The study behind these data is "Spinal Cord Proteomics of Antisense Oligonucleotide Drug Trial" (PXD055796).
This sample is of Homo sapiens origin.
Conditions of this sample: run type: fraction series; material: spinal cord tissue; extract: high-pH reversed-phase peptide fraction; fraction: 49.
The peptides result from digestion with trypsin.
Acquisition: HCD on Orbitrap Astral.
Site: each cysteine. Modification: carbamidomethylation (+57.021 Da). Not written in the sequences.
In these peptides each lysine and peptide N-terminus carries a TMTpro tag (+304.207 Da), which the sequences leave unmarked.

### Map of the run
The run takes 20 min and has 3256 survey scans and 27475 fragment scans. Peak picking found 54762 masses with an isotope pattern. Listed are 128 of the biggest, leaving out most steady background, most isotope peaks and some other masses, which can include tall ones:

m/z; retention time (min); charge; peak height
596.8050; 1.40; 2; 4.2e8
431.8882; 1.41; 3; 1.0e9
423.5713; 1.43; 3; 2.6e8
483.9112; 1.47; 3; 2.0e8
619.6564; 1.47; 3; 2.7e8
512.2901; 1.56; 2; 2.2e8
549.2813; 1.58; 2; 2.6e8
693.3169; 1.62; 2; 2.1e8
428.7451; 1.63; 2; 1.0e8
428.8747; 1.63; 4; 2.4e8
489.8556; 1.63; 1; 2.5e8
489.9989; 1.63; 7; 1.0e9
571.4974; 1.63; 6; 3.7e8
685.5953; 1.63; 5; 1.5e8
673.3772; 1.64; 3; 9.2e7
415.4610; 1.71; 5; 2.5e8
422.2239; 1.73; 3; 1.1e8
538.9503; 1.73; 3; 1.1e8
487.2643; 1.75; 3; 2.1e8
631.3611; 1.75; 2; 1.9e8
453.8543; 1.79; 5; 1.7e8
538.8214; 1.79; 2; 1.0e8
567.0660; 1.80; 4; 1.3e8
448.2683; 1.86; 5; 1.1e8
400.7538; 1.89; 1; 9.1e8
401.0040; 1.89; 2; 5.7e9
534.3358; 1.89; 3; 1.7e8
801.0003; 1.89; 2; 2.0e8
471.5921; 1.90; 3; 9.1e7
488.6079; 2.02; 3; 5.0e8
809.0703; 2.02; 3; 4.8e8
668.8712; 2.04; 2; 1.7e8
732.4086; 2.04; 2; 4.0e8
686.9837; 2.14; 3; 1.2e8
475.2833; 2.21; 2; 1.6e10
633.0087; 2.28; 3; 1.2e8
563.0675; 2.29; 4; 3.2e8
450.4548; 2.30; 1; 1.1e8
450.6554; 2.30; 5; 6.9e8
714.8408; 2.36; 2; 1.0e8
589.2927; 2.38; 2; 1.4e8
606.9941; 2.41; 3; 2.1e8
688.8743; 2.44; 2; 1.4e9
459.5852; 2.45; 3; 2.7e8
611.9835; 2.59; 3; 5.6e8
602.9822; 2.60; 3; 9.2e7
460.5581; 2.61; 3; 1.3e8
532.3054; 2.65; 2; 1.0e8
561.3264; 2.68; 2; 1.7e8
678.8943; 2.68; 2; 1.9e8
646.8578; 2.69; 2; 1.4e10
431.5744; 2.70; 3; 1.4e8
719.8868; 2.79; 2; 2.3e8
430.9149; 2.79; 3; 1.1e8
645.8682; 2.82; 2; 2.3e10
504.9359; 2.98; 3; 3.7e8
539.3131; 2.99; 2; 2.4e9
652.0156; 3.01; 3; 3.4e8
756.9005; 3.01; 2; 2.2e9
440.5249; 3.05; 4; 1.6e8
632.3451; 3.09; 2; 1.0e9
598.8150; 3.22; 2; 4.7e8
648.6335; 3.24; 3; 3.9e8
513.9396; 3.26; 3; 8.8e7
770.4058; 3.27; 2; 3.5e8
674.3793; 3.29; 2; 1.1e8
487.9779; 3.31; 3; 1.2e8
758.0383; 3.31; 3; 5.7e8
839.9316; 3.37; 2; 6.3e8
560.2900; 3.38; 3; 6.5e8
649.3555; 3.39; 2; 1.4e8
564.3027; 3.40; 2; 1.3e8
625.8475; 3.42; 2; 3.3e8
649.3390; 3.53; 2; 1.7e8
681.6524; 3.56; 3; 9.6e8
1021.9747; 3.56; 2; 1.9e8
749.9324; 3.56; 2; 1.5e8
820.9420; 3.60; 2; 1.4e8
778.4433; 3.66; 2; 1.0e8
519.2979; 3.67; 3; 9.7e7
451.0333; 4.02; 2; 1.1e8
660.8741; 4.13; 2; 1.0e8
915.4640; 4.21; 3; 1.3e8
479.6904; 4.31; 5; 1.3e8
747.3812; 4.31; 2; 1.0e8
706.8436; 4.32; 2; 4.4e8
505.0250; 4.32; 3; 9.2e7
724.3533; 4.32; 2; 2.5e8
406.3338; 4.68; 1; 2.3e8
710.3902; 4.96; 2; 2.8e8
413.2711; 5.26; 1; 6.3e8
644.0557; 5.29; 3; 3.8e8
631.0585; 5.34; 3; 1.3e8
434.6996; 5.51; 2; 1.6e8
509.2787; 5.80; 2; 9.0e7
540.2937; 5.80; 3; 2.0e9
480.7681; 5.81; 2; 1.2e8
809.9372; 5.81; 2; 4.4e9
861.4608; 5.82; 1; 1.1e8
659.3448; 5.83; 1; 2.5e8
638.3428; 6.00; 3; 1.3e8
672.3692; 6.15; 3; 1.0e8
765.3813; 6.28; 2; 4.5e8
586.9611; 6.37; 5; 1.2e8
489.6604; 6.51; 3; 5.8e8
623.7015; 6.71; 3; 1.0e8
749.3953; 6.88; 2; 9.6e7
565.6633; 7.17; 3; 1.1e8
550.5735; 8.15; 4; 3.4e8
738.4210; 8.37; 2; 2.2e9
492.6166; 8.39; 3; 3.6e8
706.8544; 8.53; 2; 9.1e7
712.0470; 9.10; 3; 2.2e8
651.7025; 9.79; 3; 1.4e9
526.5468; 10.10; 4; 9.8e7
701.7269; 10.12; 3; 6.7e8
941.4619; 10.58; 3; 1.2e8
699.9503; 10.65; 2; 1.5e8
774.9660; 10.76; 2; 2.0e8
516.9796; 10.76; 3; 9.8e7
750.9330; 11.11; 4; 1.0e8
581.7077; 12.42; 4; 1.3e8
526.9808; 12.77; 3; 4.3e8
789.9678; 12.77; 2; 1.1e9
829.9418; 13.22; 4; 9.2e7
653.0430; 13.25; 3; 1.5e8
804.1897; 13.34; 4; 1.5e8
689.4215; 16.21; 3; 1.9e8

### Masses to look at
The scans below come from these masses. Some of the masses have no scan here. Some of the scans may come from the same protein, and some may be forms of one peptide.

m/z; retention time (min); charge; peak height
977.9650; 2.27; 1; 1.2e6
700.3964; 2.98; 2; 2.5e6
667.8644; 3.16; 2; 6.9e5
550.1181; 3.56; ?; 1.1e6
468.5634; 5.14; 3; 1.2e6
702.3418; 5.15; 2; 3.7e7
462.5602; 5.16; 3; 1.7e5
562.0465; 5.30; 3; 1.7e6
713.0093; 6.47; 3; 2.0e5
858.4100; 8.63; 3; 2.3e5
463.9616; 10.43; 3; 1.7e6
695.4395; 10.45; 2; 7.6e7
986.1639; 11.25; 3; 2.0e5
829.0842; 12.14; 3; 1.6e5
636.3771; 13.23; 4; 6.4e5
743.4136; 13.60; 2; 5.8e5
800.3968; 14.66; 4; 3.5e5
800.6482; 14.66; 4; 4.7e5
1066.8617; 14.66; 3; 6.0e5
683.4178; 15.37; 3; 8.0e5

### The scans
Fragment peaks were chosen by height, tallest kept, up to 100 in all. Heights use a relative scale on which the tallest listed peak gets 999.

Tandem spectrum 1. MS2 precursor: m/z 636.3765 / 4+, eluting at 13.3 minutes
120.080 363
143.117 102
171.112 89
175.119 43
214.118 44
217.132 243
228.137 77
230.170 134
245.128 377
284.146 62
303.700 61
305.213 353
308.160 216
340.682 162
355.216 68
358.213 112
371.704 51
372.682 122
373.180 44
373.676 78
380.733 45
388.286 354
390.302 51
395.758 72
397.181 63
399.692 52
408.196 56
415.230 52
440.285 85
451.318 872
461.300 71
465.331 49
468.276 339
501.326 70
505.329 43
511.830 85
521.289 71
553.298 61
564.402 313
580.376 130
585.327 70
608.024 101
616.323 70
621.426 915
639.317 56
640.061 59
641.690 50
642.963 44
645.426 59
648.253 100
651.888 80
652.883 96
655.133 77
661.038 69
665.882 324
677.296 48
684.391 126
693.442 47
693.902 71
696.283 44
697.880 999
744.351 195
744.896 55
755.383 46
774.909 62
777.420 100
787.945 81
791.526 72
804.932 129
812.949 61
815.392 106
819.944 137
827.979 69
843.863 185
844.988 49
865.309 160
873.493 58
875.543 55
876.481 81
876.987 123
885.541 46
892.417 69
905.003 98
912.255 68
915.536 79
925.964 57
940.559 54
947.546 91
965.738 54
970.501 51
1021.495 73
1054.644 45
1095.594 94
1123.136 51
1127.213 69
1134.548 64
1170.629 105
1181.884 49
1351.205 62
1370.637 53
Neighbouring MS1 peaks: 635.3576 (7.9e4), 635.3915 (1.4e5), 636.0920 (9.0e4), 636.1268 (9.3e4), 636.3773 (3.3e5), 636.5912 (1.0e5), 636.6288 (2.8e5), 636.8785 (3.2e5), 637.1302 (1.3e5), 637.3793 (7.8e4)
Identified fragments: 697.88 = b6++; 621.43 = y3+; 451.32 = y1+; 120.08 = F immonium; 305.21 = whole tag; 468.28 = b1+; 564.40 = y2+; 744.35 = b3+; 819.94 = b8++; 876.99 = b9++ isotope; 358.21 = PFL internal; 815.39 = b4+; 905.00 = b10++; 440.29 = a1+; 876.48 = b9++; 791.53 = y5+; 415.23 = PFLG internal
Likeliest peptide: YM[+15.9949]EAFKPFLGIGLK [0.99]

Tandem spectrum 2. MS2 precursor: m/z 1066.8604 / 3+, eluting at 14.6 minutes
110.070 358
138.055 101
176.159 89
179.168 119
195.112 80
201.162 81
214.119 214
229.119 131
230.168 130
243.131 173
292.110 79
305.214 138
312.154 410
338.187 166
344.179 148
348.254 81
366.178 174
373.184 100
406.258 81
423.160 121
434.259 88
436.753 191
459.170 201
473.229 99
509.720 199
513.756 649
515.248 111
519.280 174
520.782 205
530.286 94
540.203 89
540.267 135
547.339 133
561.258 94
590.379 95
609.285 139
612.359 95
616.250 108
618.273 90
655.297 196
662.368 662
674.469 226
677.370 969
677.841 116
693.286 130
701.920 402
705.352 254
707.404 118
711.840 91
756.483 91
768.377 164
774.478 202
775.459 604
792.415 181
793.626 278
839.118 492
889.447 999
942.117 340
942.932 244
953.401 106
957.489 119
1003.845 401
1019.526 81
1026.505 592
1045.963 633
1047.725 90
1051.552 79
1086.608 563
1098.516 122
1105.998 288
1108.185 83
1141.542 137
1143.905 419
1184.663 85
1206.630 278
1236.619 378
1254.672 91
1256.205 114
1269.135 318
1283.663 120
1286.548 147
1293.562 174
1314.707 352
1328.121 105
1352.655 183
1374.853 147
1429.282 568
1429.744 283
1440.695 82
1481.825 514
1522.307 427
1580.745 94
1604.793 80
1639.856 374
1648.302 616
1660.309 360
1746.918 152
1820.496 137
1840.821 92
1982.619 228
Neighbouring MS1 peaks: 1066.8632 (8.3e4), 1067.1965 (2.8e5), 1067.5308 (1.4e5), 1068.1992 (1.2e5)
Identified fragments: 889.45 = y7+; 677.37 = y5+; 662.37 = b3+; 513.76 = y8++; 775.46 = b4+; 1026.51 = y8+; 1086.61 = b7+; 312.15 = PVD internal; 1236.62 = y10-H2O+; 110.07 = H immonium; 1314.71 = b9+; 1269.14 = y22++; 1106.00 = y19-NH3++; 1429.74 = b10+; 942.93 = y16++; 459.17 = DLDD internal; 655.30 = PVDLDD internal; 792.42 = y6+; 366.18 = LDH internal; 305.21 = whole tag; 1141.54 = y9+; 540.27 = PVDLD internal; 547.34 = b2+; 711.84 = y12-H2O++; 434.26 = b1+; 1440.70 = y12+; 406.26 = a1+
Likeliest peptide: ELDLPVDLDDISEADLDHPDLFQNR [0.99]

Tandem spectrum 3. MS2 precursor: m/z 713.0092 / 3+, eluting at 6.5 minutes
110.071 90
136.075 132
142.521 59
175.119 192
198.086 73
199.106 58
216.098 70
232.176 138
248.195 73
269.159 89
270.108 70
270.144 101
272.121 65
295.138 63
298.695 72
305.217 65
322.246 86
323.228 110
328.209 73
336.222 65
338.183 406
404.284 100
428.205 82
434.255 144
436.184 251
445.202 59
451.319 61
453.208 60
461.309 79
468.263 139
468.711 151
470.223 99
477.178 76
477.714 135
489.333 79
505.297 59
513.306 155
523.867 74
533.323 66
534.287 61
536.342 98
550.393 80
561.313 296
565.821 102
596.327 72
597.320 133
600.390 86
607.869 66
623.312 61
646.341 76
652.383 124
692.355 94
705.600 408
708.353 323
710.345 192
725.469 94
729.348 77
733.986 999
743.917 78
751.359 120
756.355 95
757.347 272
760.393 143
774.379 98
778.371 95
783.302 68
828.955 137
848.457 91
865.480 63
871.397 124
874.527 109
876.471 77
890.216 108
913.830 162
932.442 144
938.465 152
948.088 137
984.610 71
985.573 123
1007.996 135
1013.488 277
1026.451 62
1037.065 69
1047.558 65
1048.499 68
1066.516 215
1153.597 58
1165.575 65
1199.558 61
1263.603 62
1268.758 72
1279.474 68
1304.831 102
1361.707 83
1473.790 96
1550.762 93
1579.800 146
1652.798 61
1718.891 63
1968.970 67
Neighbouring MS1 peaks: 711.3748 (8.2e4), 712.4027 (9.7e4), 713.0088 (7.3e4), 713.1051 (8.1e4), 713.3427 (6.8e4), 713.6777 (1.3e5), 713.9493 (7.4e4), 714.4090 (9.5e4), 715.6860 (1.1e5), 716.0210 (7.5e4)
Identified fragments: 338.18 = y2+; 757.35 = b3+; 436.18 = y3-NH3+; 1066.52 = y9+; 175.12 = y1+; 710.35 = y6+; 938.47 = y8+; 434.26 = b1+; 597.32 = b2+; 136.08 = Y immonium; 871.40 = b4+; 729.35 = a3+; 1048.50 = y9-H2O+; 1165.58 = y10+; 623.31 = y5+; 1199.56 = b7+; 453.21 = y3+
Likeliest peptide: EYCNTVQLDSGIDYR [0.99]

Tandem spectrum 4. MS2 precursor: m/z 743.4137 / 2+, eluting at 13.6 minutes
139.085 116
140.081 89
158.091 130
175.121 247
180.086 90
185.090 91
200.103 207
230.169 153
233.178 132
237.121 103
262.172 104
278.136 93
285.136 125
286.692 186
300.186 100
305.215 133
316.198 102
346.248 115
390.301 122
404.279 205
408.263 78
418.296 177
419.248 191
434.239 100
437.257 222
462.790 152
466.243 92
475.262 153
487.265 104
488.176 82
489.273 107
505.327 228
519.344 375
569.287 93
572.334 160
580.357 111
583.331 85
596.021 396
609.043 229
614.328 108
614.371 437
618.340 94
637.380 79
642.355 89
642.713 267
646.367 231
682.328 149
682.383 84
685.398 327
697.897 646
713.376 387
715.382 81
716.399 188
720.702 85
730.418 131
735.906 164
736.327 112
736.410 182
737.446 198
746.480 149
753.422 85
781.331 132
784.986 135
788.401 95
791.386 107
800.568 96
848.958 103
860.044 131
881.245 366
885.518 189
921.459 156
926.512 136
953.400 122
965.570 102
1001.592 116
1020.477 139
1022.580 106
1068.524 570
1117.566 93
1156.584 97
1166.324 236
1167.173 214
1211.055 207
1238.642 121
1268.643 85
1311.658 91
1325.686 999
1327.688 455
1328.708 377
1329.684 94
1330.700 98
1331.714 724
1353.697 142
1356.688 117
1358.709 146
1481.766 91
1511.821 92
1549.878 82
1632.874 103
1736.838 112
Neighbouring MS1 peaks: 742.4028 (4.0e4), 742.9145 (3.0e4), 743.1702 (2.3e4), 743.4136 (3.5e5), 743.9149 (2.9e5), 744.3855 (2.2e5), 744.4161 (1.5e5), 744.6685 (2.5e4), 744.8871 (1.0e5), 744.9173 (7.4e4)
Identified fragments: 1068.52 = y9+; 175.12 = y1+; 737.45 = b4+; 419.25 = y3+; 418.30 = b1+; 921.46 = y8+; 305.22 = whole tag; 158.09 = y1-NH3+; 390.30 = a1+; 618.34 = y5+
Likeliest peptide: IFTAMQAMIR [0.75]

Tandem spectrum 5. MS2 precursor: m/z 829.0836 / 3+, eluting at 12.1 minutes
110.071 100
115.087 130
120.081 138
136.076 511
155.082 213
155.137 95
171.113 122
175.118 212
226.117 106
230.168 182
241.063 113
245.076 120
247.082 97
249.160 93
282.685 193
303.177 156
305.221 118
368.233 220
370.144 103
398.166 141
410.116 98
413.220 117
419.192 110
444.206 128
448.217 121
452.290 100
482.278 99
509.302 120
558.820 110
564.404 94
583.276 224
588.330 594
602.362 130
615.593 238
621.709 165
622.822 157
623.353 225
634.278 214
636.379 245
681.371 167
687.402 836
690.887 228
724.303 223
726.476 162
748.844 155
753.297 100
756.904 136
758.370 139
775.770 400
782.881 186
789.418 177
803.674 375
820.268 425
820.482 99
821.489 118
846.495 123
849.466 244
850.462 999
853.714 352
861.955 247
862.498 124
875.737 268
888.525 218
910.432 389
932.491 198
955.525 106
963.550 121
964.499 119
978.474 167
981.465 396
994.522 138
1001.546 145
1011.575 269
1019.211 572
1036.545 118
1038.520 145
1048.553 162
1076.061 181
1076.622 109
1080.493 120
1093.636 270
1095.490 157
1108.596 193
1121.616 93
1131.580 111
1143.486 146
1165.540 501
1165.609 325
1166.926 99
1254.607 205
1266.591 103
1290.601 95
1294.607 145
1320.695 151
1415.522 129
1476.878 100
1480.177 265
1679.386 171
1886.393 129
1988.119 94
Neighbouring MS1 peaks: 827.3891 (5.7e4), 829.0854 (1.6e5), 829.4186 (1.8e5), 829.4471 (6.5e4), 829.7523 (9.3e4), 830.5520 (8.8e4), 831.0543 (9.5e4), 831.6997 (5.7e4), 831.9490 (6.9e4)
Identified fragments: 850.46 = b5+; 687.40 = b4+; 588.33 = b3+; 136.08 = Y immonium; 1165.54 = y10+; 981.47 = y8+; 910.43 = y7+; 583.28 = y10++; 634.28 = y5+; 175.12 = y1+; 303.18 = y2+; 1320.70 = b9+; 1294.61 = y11+; 963.55 = b6+; 419.19 = PSAY internal; 1076.62 = b7+
Likeliest peptide: PADVYLIDEPSAYLDSEQR [0.99]

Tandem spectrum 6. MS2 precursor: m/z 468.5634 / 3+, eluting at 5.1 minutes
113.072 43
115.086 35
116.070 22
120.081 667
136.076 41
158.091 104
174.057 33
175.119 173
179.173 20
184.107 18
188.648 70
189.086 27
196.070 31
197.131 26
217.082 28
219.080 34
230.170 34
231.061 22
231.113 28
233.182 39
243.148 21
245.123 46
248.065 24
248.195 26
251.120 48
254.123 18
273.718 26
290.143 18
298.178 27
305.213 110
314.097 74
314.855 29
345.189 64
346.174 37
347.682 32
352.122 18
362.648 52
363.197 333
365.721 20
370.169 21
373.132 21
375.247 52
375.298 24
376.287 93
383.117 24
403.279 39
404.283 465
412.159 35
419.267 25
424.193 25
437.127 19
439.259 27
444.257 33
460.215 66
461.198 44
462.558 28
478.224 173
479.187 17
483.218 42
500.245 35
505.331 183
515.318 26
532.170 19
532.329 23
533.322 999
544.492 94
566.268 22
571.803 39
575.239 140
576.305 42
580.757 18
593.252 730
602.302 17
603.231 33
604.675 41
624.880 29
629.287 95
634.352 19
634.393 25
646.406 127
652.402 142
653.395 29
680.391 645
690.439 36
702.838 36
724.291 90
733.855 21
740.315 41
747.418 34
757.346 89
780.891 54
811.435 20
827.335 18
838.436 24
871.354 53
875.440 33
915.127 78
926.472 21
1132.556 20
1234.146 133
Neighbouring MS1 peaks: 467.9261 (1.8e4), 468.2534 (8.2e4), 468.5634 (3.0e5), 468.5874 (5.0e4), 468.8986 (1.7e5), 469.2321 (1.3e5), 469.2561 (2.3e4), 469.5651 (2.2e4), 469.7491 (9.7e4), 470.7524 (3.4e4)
Identified fragments: 533.32 = b2+; 593.25 = y5+; 120.08 = F immonium; 680.39 = b3+; 404.28 = b1+; 363.20 = y3+; 505.33 = a2+; 175.12 = y1+; 478.22 = y4+; 652.40 = a3+; 575.24 = y5-H2O+; 305.21 = whole tag; 158.09 = y1-NH3+; 376.29 = a1+; 724.29 = y6+; 460.22 = y4-H2O+; 345.19 = y3-H2O+; 871.35 = y7+; 362.65 = y6++; 245.12 = y2-NH3+; 461.20 = y4-NH3+; 346.17 = y3-NH3+; 217.08 = DT internal; 462.56 = p-H2O+++; 189.09 = TS internal; 515.32 = b2-H2O+; 231.06 = DD internal; 926.47 = b5+; 811.44 = b4+
Likeliest peptide: VEFMDDTSR [0.99]

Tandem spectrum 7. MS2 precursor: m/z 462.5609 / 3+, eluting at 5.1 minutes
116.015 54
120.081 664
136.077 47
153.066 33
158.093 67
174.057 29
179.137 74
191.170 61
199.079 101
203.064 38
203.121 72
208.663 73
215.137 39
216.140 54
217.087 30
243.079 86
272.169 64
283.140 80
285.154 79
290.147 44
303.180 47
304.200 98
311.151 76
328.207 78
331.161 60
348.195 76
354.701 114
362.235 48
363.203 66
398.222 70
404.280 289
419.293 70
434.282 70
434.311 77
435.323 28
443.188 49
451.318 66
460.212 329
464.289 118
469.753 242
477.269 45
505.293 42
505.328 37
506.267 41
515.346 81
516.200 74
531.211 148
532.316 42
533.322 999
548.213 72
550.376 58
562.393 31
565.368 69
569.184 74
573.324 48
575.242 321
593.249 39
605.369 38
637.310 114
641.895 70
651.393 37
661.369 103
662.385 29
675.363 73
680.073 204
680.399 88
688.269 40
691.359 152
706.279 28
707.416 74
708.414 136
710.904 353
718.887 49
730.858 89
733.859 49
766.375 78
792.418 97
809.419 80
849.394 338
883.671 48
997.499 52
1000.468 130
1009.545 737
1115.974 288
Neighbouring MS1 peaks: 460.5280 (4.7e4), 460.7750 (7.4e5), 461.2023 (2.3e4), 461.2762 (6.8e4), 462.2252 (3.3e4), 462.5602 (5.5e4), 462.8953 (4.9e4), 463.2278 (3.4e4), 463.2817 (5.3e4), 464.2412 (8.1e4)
Compared with scan 6, this peptide measures about 18.01 Da lighter. Shared peaks include scan 6's b1+, b2+ and b3+. Moved by the same mass: that scan's y4+ to 460.21, y5+ to 575.24, y6+ to 706.28.
Identified fragments: 533.32 = b2+; 120.08 = F immonium; 460.21 = y4+; 575.24 = y5+; 404.28 = b1+; 680.40 = b3+; 158.09 = y1-NH3+; 443.19 = y4-NH3+; 688.27 = y6-H2O+; 505.33 = a2+; 662.39 = b3-H2O+; 706.28 = y6+
Likeliest peptide: VEFMDD[-18.0106]TSR [0.65]; alternatively VEFMDDT[-18.0106]SR [0.15]; alternatively VEFMDDTS[-18.0106]R [0.10]
Too few site-determining ions to place the modification firmly.

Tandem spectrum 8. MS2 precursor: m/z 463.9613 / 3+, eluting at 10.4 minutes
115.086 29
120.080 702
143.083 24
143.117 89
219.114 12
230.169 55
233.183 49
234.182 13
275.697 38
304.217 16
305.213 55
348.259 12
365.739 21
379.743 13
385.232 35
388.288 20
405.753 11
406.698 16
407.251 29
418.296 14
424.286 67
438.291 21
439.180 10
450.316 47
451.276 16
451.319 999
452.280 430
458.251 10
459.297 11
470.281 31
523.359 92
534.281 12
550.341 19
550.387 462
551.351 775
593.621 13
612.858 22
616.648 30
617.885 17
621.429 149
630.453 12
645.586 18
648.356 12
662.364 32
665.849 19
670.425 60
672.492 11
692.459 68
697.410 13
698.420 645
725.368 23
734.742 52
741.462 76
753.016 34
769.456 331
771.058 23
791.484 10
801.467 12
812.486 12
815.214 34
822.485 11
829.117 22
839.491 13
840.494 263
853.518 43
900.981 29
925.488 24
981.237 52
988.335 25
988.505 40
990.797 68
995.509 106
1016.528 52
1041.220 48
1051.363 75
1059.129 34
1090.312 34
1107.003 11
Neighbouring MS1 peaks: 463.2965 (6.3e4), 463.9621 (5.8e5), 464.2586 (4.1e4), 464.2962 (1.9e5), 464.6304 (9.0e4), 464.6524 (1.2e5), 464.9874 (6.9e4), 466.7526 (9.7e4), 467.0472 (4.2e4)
Identified fragments: 451.32 = y1+; 551.35 = b2+; 120.08 = F immonium; 698.42 = b3+; 550.39 = y2+; 452.28 = b1+; 769.46 = b4+; 840.49 = b5+; 621.43 = y3+; 523.36 = a2+; 741.46 = a4+; 692.46 = y4+; 424.29 = a1+; 670.43 = a3+; 305.21 = whole tag; 275.70 = y2++; 115.09 = AA-CO internal; 143.08 = AA internal; 219.11 = FA internal; 822.49 = b5-H2O+
Likeliest peptide: FVFAAVK [0.99]

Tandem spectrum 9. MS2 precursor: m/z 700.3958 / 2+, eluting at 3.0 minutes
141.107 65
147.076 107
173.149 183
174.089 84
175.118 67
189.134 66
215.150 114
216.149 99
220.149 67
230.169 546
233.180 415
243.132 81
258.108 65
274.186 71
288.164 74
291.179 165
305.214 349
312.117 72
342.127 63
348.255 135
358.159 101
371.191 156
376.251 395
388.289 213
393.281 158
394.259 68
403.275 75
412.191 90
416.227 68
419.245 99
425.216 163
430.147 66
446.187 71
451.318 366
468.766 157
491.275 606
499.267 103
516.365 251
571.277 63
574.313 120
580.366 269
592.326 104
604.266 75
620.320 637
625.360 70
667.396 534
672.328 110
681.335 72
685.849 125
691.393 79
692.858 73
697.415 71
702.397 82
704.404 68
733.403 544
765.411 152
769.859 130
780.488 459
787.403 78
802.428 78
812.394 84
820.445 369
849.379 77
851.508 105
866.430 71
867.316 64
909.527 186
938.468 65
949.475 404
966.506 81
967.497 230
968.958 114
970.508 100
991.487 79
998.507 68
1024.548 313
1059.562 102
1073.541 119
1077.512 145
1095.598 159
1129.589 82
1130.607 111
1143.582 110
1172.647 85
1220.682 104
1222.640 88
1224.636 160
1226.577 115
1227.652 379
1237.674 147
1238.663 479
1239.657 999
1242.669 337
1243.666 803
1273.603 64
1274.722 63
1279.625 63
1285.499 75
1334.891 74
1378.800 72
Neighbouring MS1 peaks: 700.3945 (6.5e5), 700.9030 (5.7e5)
Identified fragments: 620.32 = b3+; 491.28 = b2+; 733.40 = b4+; 667.40 = y3+; 780.49 = y4+; 949.48 = b6+; 376.25 = b1+; 820.45 = b5+; 451.32 = y1+; 305.21 = whole tag; 1024.55 = y6+; 580.37 = y2+; 909.53 = y5+; 348.26 = a1+; 592.33 = a3+; 358.16 = DEL internal; 691.39 = p-H2O++; 802.43 = b5-H2O+
Likeliest peptide: ADELSEK [0.98]

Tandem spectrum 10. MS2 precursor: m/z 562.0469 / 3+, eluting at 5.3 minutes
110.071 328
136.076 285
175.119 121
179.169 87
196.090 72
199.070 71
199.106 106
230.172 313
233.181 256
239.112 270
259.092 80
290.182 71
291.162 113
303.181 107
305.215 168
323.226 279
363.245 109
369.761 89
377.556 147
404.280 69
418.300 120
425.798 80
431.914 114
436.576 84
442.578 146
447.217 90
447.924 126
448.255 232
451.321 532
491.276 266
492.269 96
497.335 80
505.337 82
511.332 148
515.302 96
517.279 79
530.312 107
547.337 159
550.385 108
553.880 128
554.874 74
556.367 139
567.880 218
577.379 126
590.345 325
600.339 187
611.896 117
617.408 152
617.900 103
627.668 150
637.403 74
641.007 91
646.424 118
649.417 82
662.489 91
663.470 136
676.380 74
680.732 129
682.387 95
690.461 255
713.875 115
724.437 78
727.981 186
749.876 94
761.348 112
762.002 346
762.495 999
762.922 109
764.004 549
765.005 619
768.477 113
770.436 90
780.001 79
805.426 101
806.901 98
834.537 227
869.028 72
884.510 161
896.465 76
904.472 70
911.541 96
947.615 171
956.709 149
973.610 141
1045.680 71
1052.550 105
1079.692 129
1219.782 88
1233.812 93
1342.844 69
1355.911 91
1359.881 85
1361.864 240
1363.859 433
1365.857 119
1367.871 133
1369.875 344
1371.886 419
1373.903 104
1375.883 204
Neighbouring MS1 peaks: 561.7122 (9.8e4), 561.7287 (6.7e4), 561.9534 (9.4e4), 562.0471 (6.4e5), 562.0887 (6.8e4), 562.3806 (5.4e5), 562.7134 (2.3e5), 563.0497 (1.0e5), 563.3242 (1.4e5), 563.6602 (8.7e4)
Identified fragments: 451.32 = y1+; 834.54 = y5+; 567.88 = b5++; 947.62 = y6+; 305.22 = whole tag; 617.41 = b6++; 511.33 = b4++; 556.37 = p-NH3+++; 663.47 = y3+; 550.39 = y2+; 1233.81 = b6+; 425.80 = b2++
Likeliest peptide: KLGNLVK [0.90]

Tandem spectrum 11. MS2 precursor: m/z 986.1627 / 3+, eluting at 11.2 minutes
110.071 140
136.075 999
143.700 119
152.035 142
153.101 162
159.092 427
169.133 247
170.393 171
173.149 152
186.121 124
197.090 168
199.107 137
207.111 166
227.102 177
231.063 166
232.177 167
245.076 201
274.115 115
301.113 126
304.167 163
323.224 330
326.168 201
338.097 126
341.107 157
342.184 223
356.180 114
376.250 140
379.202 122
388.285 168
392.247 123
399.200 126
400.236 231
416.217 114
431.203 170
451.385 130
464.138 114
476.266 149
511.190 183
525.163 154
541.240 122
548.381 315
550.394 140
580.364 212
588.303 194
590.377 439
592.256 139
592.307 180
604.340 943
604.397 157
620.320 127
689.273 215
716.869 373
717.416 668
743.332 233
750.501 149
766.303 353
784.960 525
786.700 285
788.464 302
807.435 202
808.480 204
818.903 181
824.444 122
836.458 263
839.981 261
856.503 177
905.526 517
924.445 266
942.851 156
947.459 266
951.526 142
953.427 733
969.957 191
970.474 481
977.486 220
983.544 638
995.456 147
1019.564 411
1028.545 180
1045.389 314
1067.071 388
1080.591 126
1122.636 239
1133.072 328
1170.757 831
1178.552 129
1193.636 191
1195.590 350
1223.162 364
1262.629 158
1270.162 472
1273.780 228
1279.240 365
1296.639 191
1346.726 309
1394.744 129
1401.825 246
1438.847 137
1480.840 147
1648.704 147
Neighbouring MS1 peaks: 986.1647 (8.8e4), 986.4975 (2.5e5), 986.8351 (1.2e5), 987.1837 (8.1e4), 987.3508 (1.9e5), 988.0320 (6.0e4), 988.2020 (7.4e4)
Identified fragments: 136.08 = Y immonium; 604.34 = b3+; 717.42 = b4+; 905.53 = y5+; 159.09 = W immonium; 1019.56 = y6+; 1195.59 = b8+; 788.46 = b5+; 580.36 = y2+; 808.48 = y4+; 951.53 = b6+; 376.25 = b1+; 1178.55 = b8-NH3+
Likeliest peptide: ANNIAYEDVVGGEDWNPVEEK [0.99]

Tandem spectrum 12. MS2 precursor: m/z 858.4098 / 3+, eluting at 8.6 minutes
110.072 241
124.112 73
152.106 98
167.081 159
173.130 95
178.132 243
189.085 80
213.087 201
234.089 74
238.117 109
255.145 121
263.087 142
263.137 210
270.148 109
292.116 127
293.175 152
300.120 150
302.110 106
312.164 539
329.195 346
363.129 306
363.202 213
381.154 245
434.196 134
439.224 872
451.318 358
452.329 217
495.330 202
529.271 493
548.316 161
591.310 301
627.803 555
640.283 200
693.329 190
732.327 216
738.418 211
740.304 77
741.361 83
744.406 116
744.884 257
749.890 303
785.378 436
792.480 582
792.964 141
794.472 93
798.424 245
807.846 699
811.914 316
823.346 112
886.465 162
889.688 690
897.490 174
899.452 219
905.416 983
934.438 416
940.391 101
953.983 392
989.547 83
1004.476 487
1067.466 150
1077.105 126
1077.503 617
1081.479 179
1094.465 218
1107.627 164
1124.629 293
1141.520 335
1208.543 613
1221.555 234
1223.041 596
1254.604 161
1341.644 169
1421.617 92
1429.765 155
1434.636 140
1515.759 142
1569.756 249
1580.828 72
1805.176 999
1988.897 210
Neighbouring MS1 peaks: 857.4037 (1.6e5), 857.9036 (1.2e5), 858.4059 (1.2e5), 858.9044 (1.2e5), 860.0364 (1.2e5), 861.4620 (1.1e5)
Identified fragments: 905.42 = y8+; 439.22 = b4++; 1077.50 = y18++; 627.80 = b7++; 312.16 = y3-NH3+; 1004.48 = y9+; 785.38 = b10++; 329.20 = y3+; 1569.76 = b10+; 693.33 = y6+; 1341.64 = b8+; 1254.60 = b7+; 300.12 = PDS internal; 1434.64 = y13+; 255.15 = y2-NH3+; 744.41 = b3-H2O+
Likeliest peptide: DRWDYVDSIDVPDSYNGPR [0.99]

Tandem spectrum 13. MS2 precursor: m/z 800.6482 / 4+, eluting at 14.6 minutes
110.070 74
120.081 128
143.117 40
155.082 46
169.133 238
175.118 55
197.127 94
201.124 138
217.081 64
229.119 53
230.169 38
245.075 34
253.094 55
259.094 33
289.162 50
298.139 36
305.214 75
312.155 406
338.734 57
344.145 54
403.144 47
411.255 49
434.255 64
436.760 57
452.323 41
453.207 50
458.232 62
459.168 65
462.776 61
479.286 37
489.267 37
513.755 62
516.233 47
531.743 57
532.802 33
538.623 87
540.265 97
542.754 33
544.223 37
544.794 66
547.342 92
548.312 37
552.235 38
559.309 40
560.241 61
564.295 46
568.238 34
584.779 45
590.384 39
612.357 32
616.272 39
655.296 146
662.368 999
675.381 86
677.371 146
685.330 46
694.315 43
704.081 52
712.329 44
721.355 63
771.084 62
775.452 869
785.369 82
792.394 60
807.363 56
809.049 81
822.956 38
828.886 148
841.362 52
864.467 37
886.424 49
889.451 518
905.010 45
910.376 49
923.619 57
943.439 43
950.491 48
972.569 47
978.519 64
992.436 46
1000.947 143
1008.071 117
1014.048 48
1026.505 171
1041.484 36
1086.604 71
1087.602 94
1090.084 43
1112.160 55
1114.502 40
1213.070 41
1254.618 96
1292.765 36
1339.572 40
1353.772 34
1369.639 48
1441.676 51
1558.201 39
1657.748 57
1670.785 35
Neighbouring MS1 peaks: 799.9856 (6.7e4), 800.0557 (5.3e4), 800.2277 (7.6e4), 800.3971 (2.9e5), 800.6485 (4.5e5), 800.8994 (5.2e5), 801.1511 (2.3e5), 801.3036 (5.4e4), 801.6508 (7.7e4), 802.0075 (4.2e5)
Identified fragments: 662.37 = b3+; 775.45 = b4+; 889.45 = y7+; 312.16 = PVD internal; 169.13 = PV-CO internal; 1026.51 = y8+; 828.89 = y14++; 677.37 = y5+; 655.30 = PVDLDD internal; 201.12 = IS internal; 120.08 = F immonium; 540.27 = PVDLD internal; 1254.62 = y10+; 197.13 = PV internal; 1087.60 = b7+ isotope; 547.34 = b2+; 785.37 = y13++; 305.21 = whole tag; 110.07 = H immonium; 1086.60 = b7+; 459.17 = DLDD internal; 434.26 = b1+; 217.08 = SE internal; 513.76 = y8++; 792.39 = y6+; 253.09 = DH internal; 175.12 = y1+; 344.15 = DLD internal; 229.12 = LD internal; 289.16 = y2+; 1369.64 = y11+; 403.14 = SEAD internal; 564.30 = y4+; 685.33 = y11++; 712.33 = y12-NH3++; 1114.50 = y19++
Likeliest peptide: ELDLPVDLDDISEADLDHPDLFQNR selected as M+1 [0.99]

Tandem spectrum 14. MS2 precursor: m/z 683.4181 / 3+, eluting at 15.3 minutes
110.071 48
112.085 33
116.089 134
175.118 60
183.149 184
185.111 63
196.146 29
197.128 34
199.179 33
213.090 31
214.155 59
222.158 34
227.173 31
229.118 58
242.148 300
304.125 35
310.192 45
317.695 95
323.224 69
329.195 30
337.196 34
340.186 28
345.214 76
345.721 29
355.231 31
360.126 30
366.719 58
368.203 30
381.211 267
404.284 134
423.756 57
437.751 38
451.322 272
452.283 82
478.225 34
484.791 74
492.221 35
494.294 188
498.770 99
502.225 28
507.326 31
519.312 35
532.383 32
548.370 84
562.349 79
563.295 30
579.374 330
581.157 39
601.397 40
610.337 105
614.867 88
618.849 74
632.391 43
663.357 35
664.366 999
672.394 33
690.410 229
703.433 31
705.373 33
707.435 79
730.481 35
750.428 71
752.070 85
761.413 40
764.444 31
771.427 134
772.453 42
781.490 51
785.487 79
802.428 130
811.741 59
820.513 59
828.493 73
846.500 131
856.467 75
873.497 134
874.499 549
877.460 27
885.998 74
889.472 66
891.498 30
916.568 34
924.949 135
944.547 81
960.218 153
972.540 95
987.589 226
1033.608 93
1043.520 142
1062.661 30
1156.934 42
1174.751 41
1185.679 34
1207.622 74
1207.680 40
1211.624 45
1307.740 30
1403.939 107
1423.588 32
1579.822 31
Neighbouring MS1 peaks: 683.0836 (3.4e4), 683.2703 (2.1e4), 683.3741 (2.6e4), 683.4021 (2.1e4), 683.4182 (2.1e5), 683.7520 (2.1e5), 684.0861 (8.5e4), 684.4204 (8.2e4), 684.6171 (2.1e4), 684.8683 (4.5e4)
Identified fragments: 664.37 = b3+; 874.50 = b5+; 579.37 = y2+; 451.32 = y1+; 690.41 = y3-NH3+; 987.59 = b6+; 404.28 = b1+; 452.28 = PILQ internal; 562.35 = y2-NH3+; 707.44 = y3+; 820.51 = y4+; 1174.75 = y7+; 761.41 = b4+; 916.57 = y5-NH3+; 507.33 = a2+; 355.23 = ILQ internal; 340.19 = EPI internal
Likeliest peptide: VMEPILQILQQK [0.99]

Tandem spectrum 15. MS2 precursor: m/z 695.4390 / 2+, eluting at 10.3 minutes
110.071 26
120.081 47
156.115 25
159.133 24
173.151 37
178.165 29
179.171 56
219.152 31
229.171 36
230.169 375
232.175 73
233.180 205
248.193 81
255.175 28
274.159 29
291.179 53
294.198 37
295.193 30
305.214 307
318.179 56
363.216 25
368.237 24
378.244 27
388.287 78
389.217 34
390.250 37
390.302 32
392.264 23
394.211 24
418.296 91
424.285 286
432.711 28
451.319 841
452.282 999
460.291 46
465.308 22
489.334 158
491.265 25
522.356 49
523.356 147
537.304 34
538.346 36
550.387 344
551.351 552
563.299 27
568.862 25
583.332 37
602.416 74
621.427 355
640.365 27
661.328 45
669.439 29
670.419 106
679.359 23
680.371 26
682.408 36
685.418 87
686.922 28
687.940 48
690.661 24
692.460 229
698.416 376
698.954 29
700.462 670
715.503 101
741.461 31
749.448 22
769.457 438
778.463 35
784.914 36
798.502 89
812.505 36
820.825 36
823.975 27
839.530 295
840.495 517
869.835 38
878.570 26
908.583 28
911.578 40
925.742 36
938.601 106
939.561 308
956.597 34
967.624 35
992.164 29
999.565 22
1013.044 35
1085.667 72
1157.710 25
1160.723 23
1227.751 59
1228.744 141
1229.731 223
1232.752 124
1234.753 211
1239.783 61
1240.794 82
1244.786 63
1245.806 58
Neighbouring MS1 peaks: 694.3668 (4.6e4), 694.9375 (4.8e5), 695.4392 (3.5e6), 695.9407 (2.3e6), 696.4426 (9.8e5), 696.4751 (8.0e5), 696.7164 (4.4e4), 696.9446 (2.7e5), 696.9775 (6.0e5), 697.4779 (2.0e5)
The same neutral mass as scan 8, in a different charge state and at about the same time. Shared peaks include scan 8's b2+, b3+, b4+, b5+, y1+, y2+, y3+ and y4+.
Identified fragments: 452.28 = b1+; 451.32 = y1+; 551.35 = b2+; 840.50 = b5+; 769.46 = b4+; 698.42 = b3+; 621.43 = y3+; 550.39 = y2+; 939.56 = b6+; 305.21 = whole tag; 839.53 = y5+; 424.29 = a1+; 692.46 = y4+; 523.36 = a2+; 938.60 = y6+; 670.42 = a3+; 318.18 = VFA internal; 120.08 = F immonium; 389.22 = VFAA internal; 741.46 = a4+; 686.92 = p-NH3++
Likeliest peptide: FVFAAVK [0.99]

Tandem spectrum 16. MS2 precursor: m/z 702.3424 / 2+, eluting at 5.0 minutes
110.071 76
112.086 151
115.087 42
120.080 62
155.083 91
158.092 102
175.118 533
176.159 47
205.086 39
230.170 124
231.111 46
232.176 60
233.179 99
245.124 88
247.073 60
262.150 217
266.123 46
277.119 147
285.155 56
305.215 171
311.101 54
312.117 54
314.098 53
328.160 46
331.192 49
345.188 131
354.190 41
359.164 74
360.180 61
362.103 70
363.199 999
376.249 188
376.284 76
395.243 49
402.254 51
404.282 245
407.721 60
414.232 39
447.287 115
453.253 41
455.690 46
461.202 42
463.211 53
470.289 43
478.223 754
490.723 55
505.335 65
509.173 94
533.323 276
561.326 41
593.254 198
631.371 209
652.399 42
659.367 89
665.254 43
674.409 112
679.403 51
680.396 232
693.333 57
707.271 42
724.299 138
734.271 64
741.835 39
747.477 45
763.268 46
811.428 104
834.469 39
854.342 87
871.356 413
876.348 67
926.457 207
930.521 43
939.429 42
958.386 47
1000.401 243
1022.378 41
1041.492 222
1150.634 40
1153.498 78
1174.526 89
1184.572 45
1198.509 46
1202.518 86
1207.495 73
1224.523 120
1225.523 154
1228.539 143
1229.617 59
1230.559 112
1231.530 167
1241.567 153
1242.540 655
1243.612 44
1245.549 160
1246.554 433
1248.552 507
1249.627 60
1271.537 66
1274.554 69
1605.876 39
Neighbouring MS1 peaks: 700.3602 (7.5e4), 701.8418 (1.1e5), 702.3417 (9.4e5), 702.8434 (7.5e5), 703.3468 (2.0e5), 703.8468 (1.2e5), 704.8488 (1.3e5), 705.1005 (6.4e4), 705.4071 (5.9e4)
Same neutral mass as scan 6, in a different charge state and at about the same time. Recurring here: that scan's b4+, b5+, y1+, y3+, y4+, y5+, y6+ and y7+.
Identified fragments: 363.20 = y3+; 478.22 = y4+; 175.12 = y1+; 871.36 = y7+; 533.32 = b2+; 404.28 = b1+; 1000.40 = y8+; 680.40 = b3+; 1041.49 = b6+; 262.15 = y2+; 926.46 = b5+; 593.25 = y5+; 305.22 = whole tag; 112.09 = R-NH3 immonium; 277.12 = EF internal; 724.30 = y6+; 345.19 = y3-H2O+; 811.43 = b4+; 158.09 = y1-NH3+; 245.12 = y2-NH3+; 854.34 = y7-NH3+; 376.28 = a1+; 362.10 = MDD internal; 505.34 = a2+; 120.08 = F immonium; 247.07 = MD internal; 693.33 = p-H2O++; 461.20 = y4-NH3+; 652.40 = a3+; 707.27 = y6-NH3+
Likeliest peptide: VEFMDDTSR [0.99]

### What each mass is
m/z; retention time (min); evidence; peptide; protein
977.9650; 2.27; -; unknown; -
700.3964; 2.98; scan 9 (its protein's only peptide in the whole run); ADELSEK; CAV1 (rests on one peptide)
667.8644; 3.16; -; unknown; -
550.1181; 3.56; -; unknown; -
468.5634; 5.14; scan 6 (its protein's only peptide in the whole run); VEFMDDTSR; RPS28 (rests on one peptide)
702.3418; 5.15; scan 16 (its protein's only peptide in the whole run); VEFMDDTSR; RPS28 (rests on one peptide)
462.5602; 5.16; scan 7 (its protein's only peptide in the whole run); VEFMDD[-18.0106]TSR (site uncertain); RPS28 (rests on one peptide)
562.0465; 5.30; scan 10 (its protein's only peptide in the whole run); KLGNLVK; BROX (rests on one peptide)
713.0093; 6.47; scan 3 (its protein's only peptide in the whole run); EYCNTVQLDSGIDYR; AFG1L (rests on one peptide)
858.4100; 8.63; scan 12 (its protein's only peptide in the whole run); DRWDYVDSIDVPDSYNGPR; PPEF1 (rests on one peptide)
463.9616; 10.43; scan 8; FVFAAVK; GNA11 (or a close relative)
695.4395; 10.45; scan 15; FVFAAVK; GNA11 (or a close relative)
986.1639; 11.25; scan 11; ANNIAYEDVVGGEDWNPVEEK; SCG2
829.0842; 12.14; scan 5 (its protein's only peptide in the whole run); PADVYLIDEPSAYLDSEQR; ABCE1 (rests on one peptide)
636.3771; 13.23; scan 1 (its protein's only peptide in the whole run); YM[+15.9949]EAFKPFLGIGLK; KPNB1 (rests on one peptide)
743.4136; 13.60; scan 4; IFTAMQAMIR (uncertain); GNA11 (or a close relative), if the peptide is right
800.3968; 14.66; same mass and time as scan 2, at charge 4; ELDLPVDLDDISEADLDHPDLFQNR; SCG2
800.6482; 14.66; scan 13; ELDLPVDLDDISEADLDHPDLFQNR selected as M+1; SCG2
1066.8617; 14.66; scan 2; ELDLPVDLDDISEADLDHPDLFQNR; SCG2
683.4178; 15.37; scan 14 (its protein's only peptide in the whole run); VMEPILQILQQK; PI4KA (rests on one peptide)

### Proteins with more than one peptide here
- Scans 2, 11 and 13: 2 peptides of Secretogranin-2 (SCG2, P13521). These scans cover residues 236-256 and 384-408 of its 617 residues.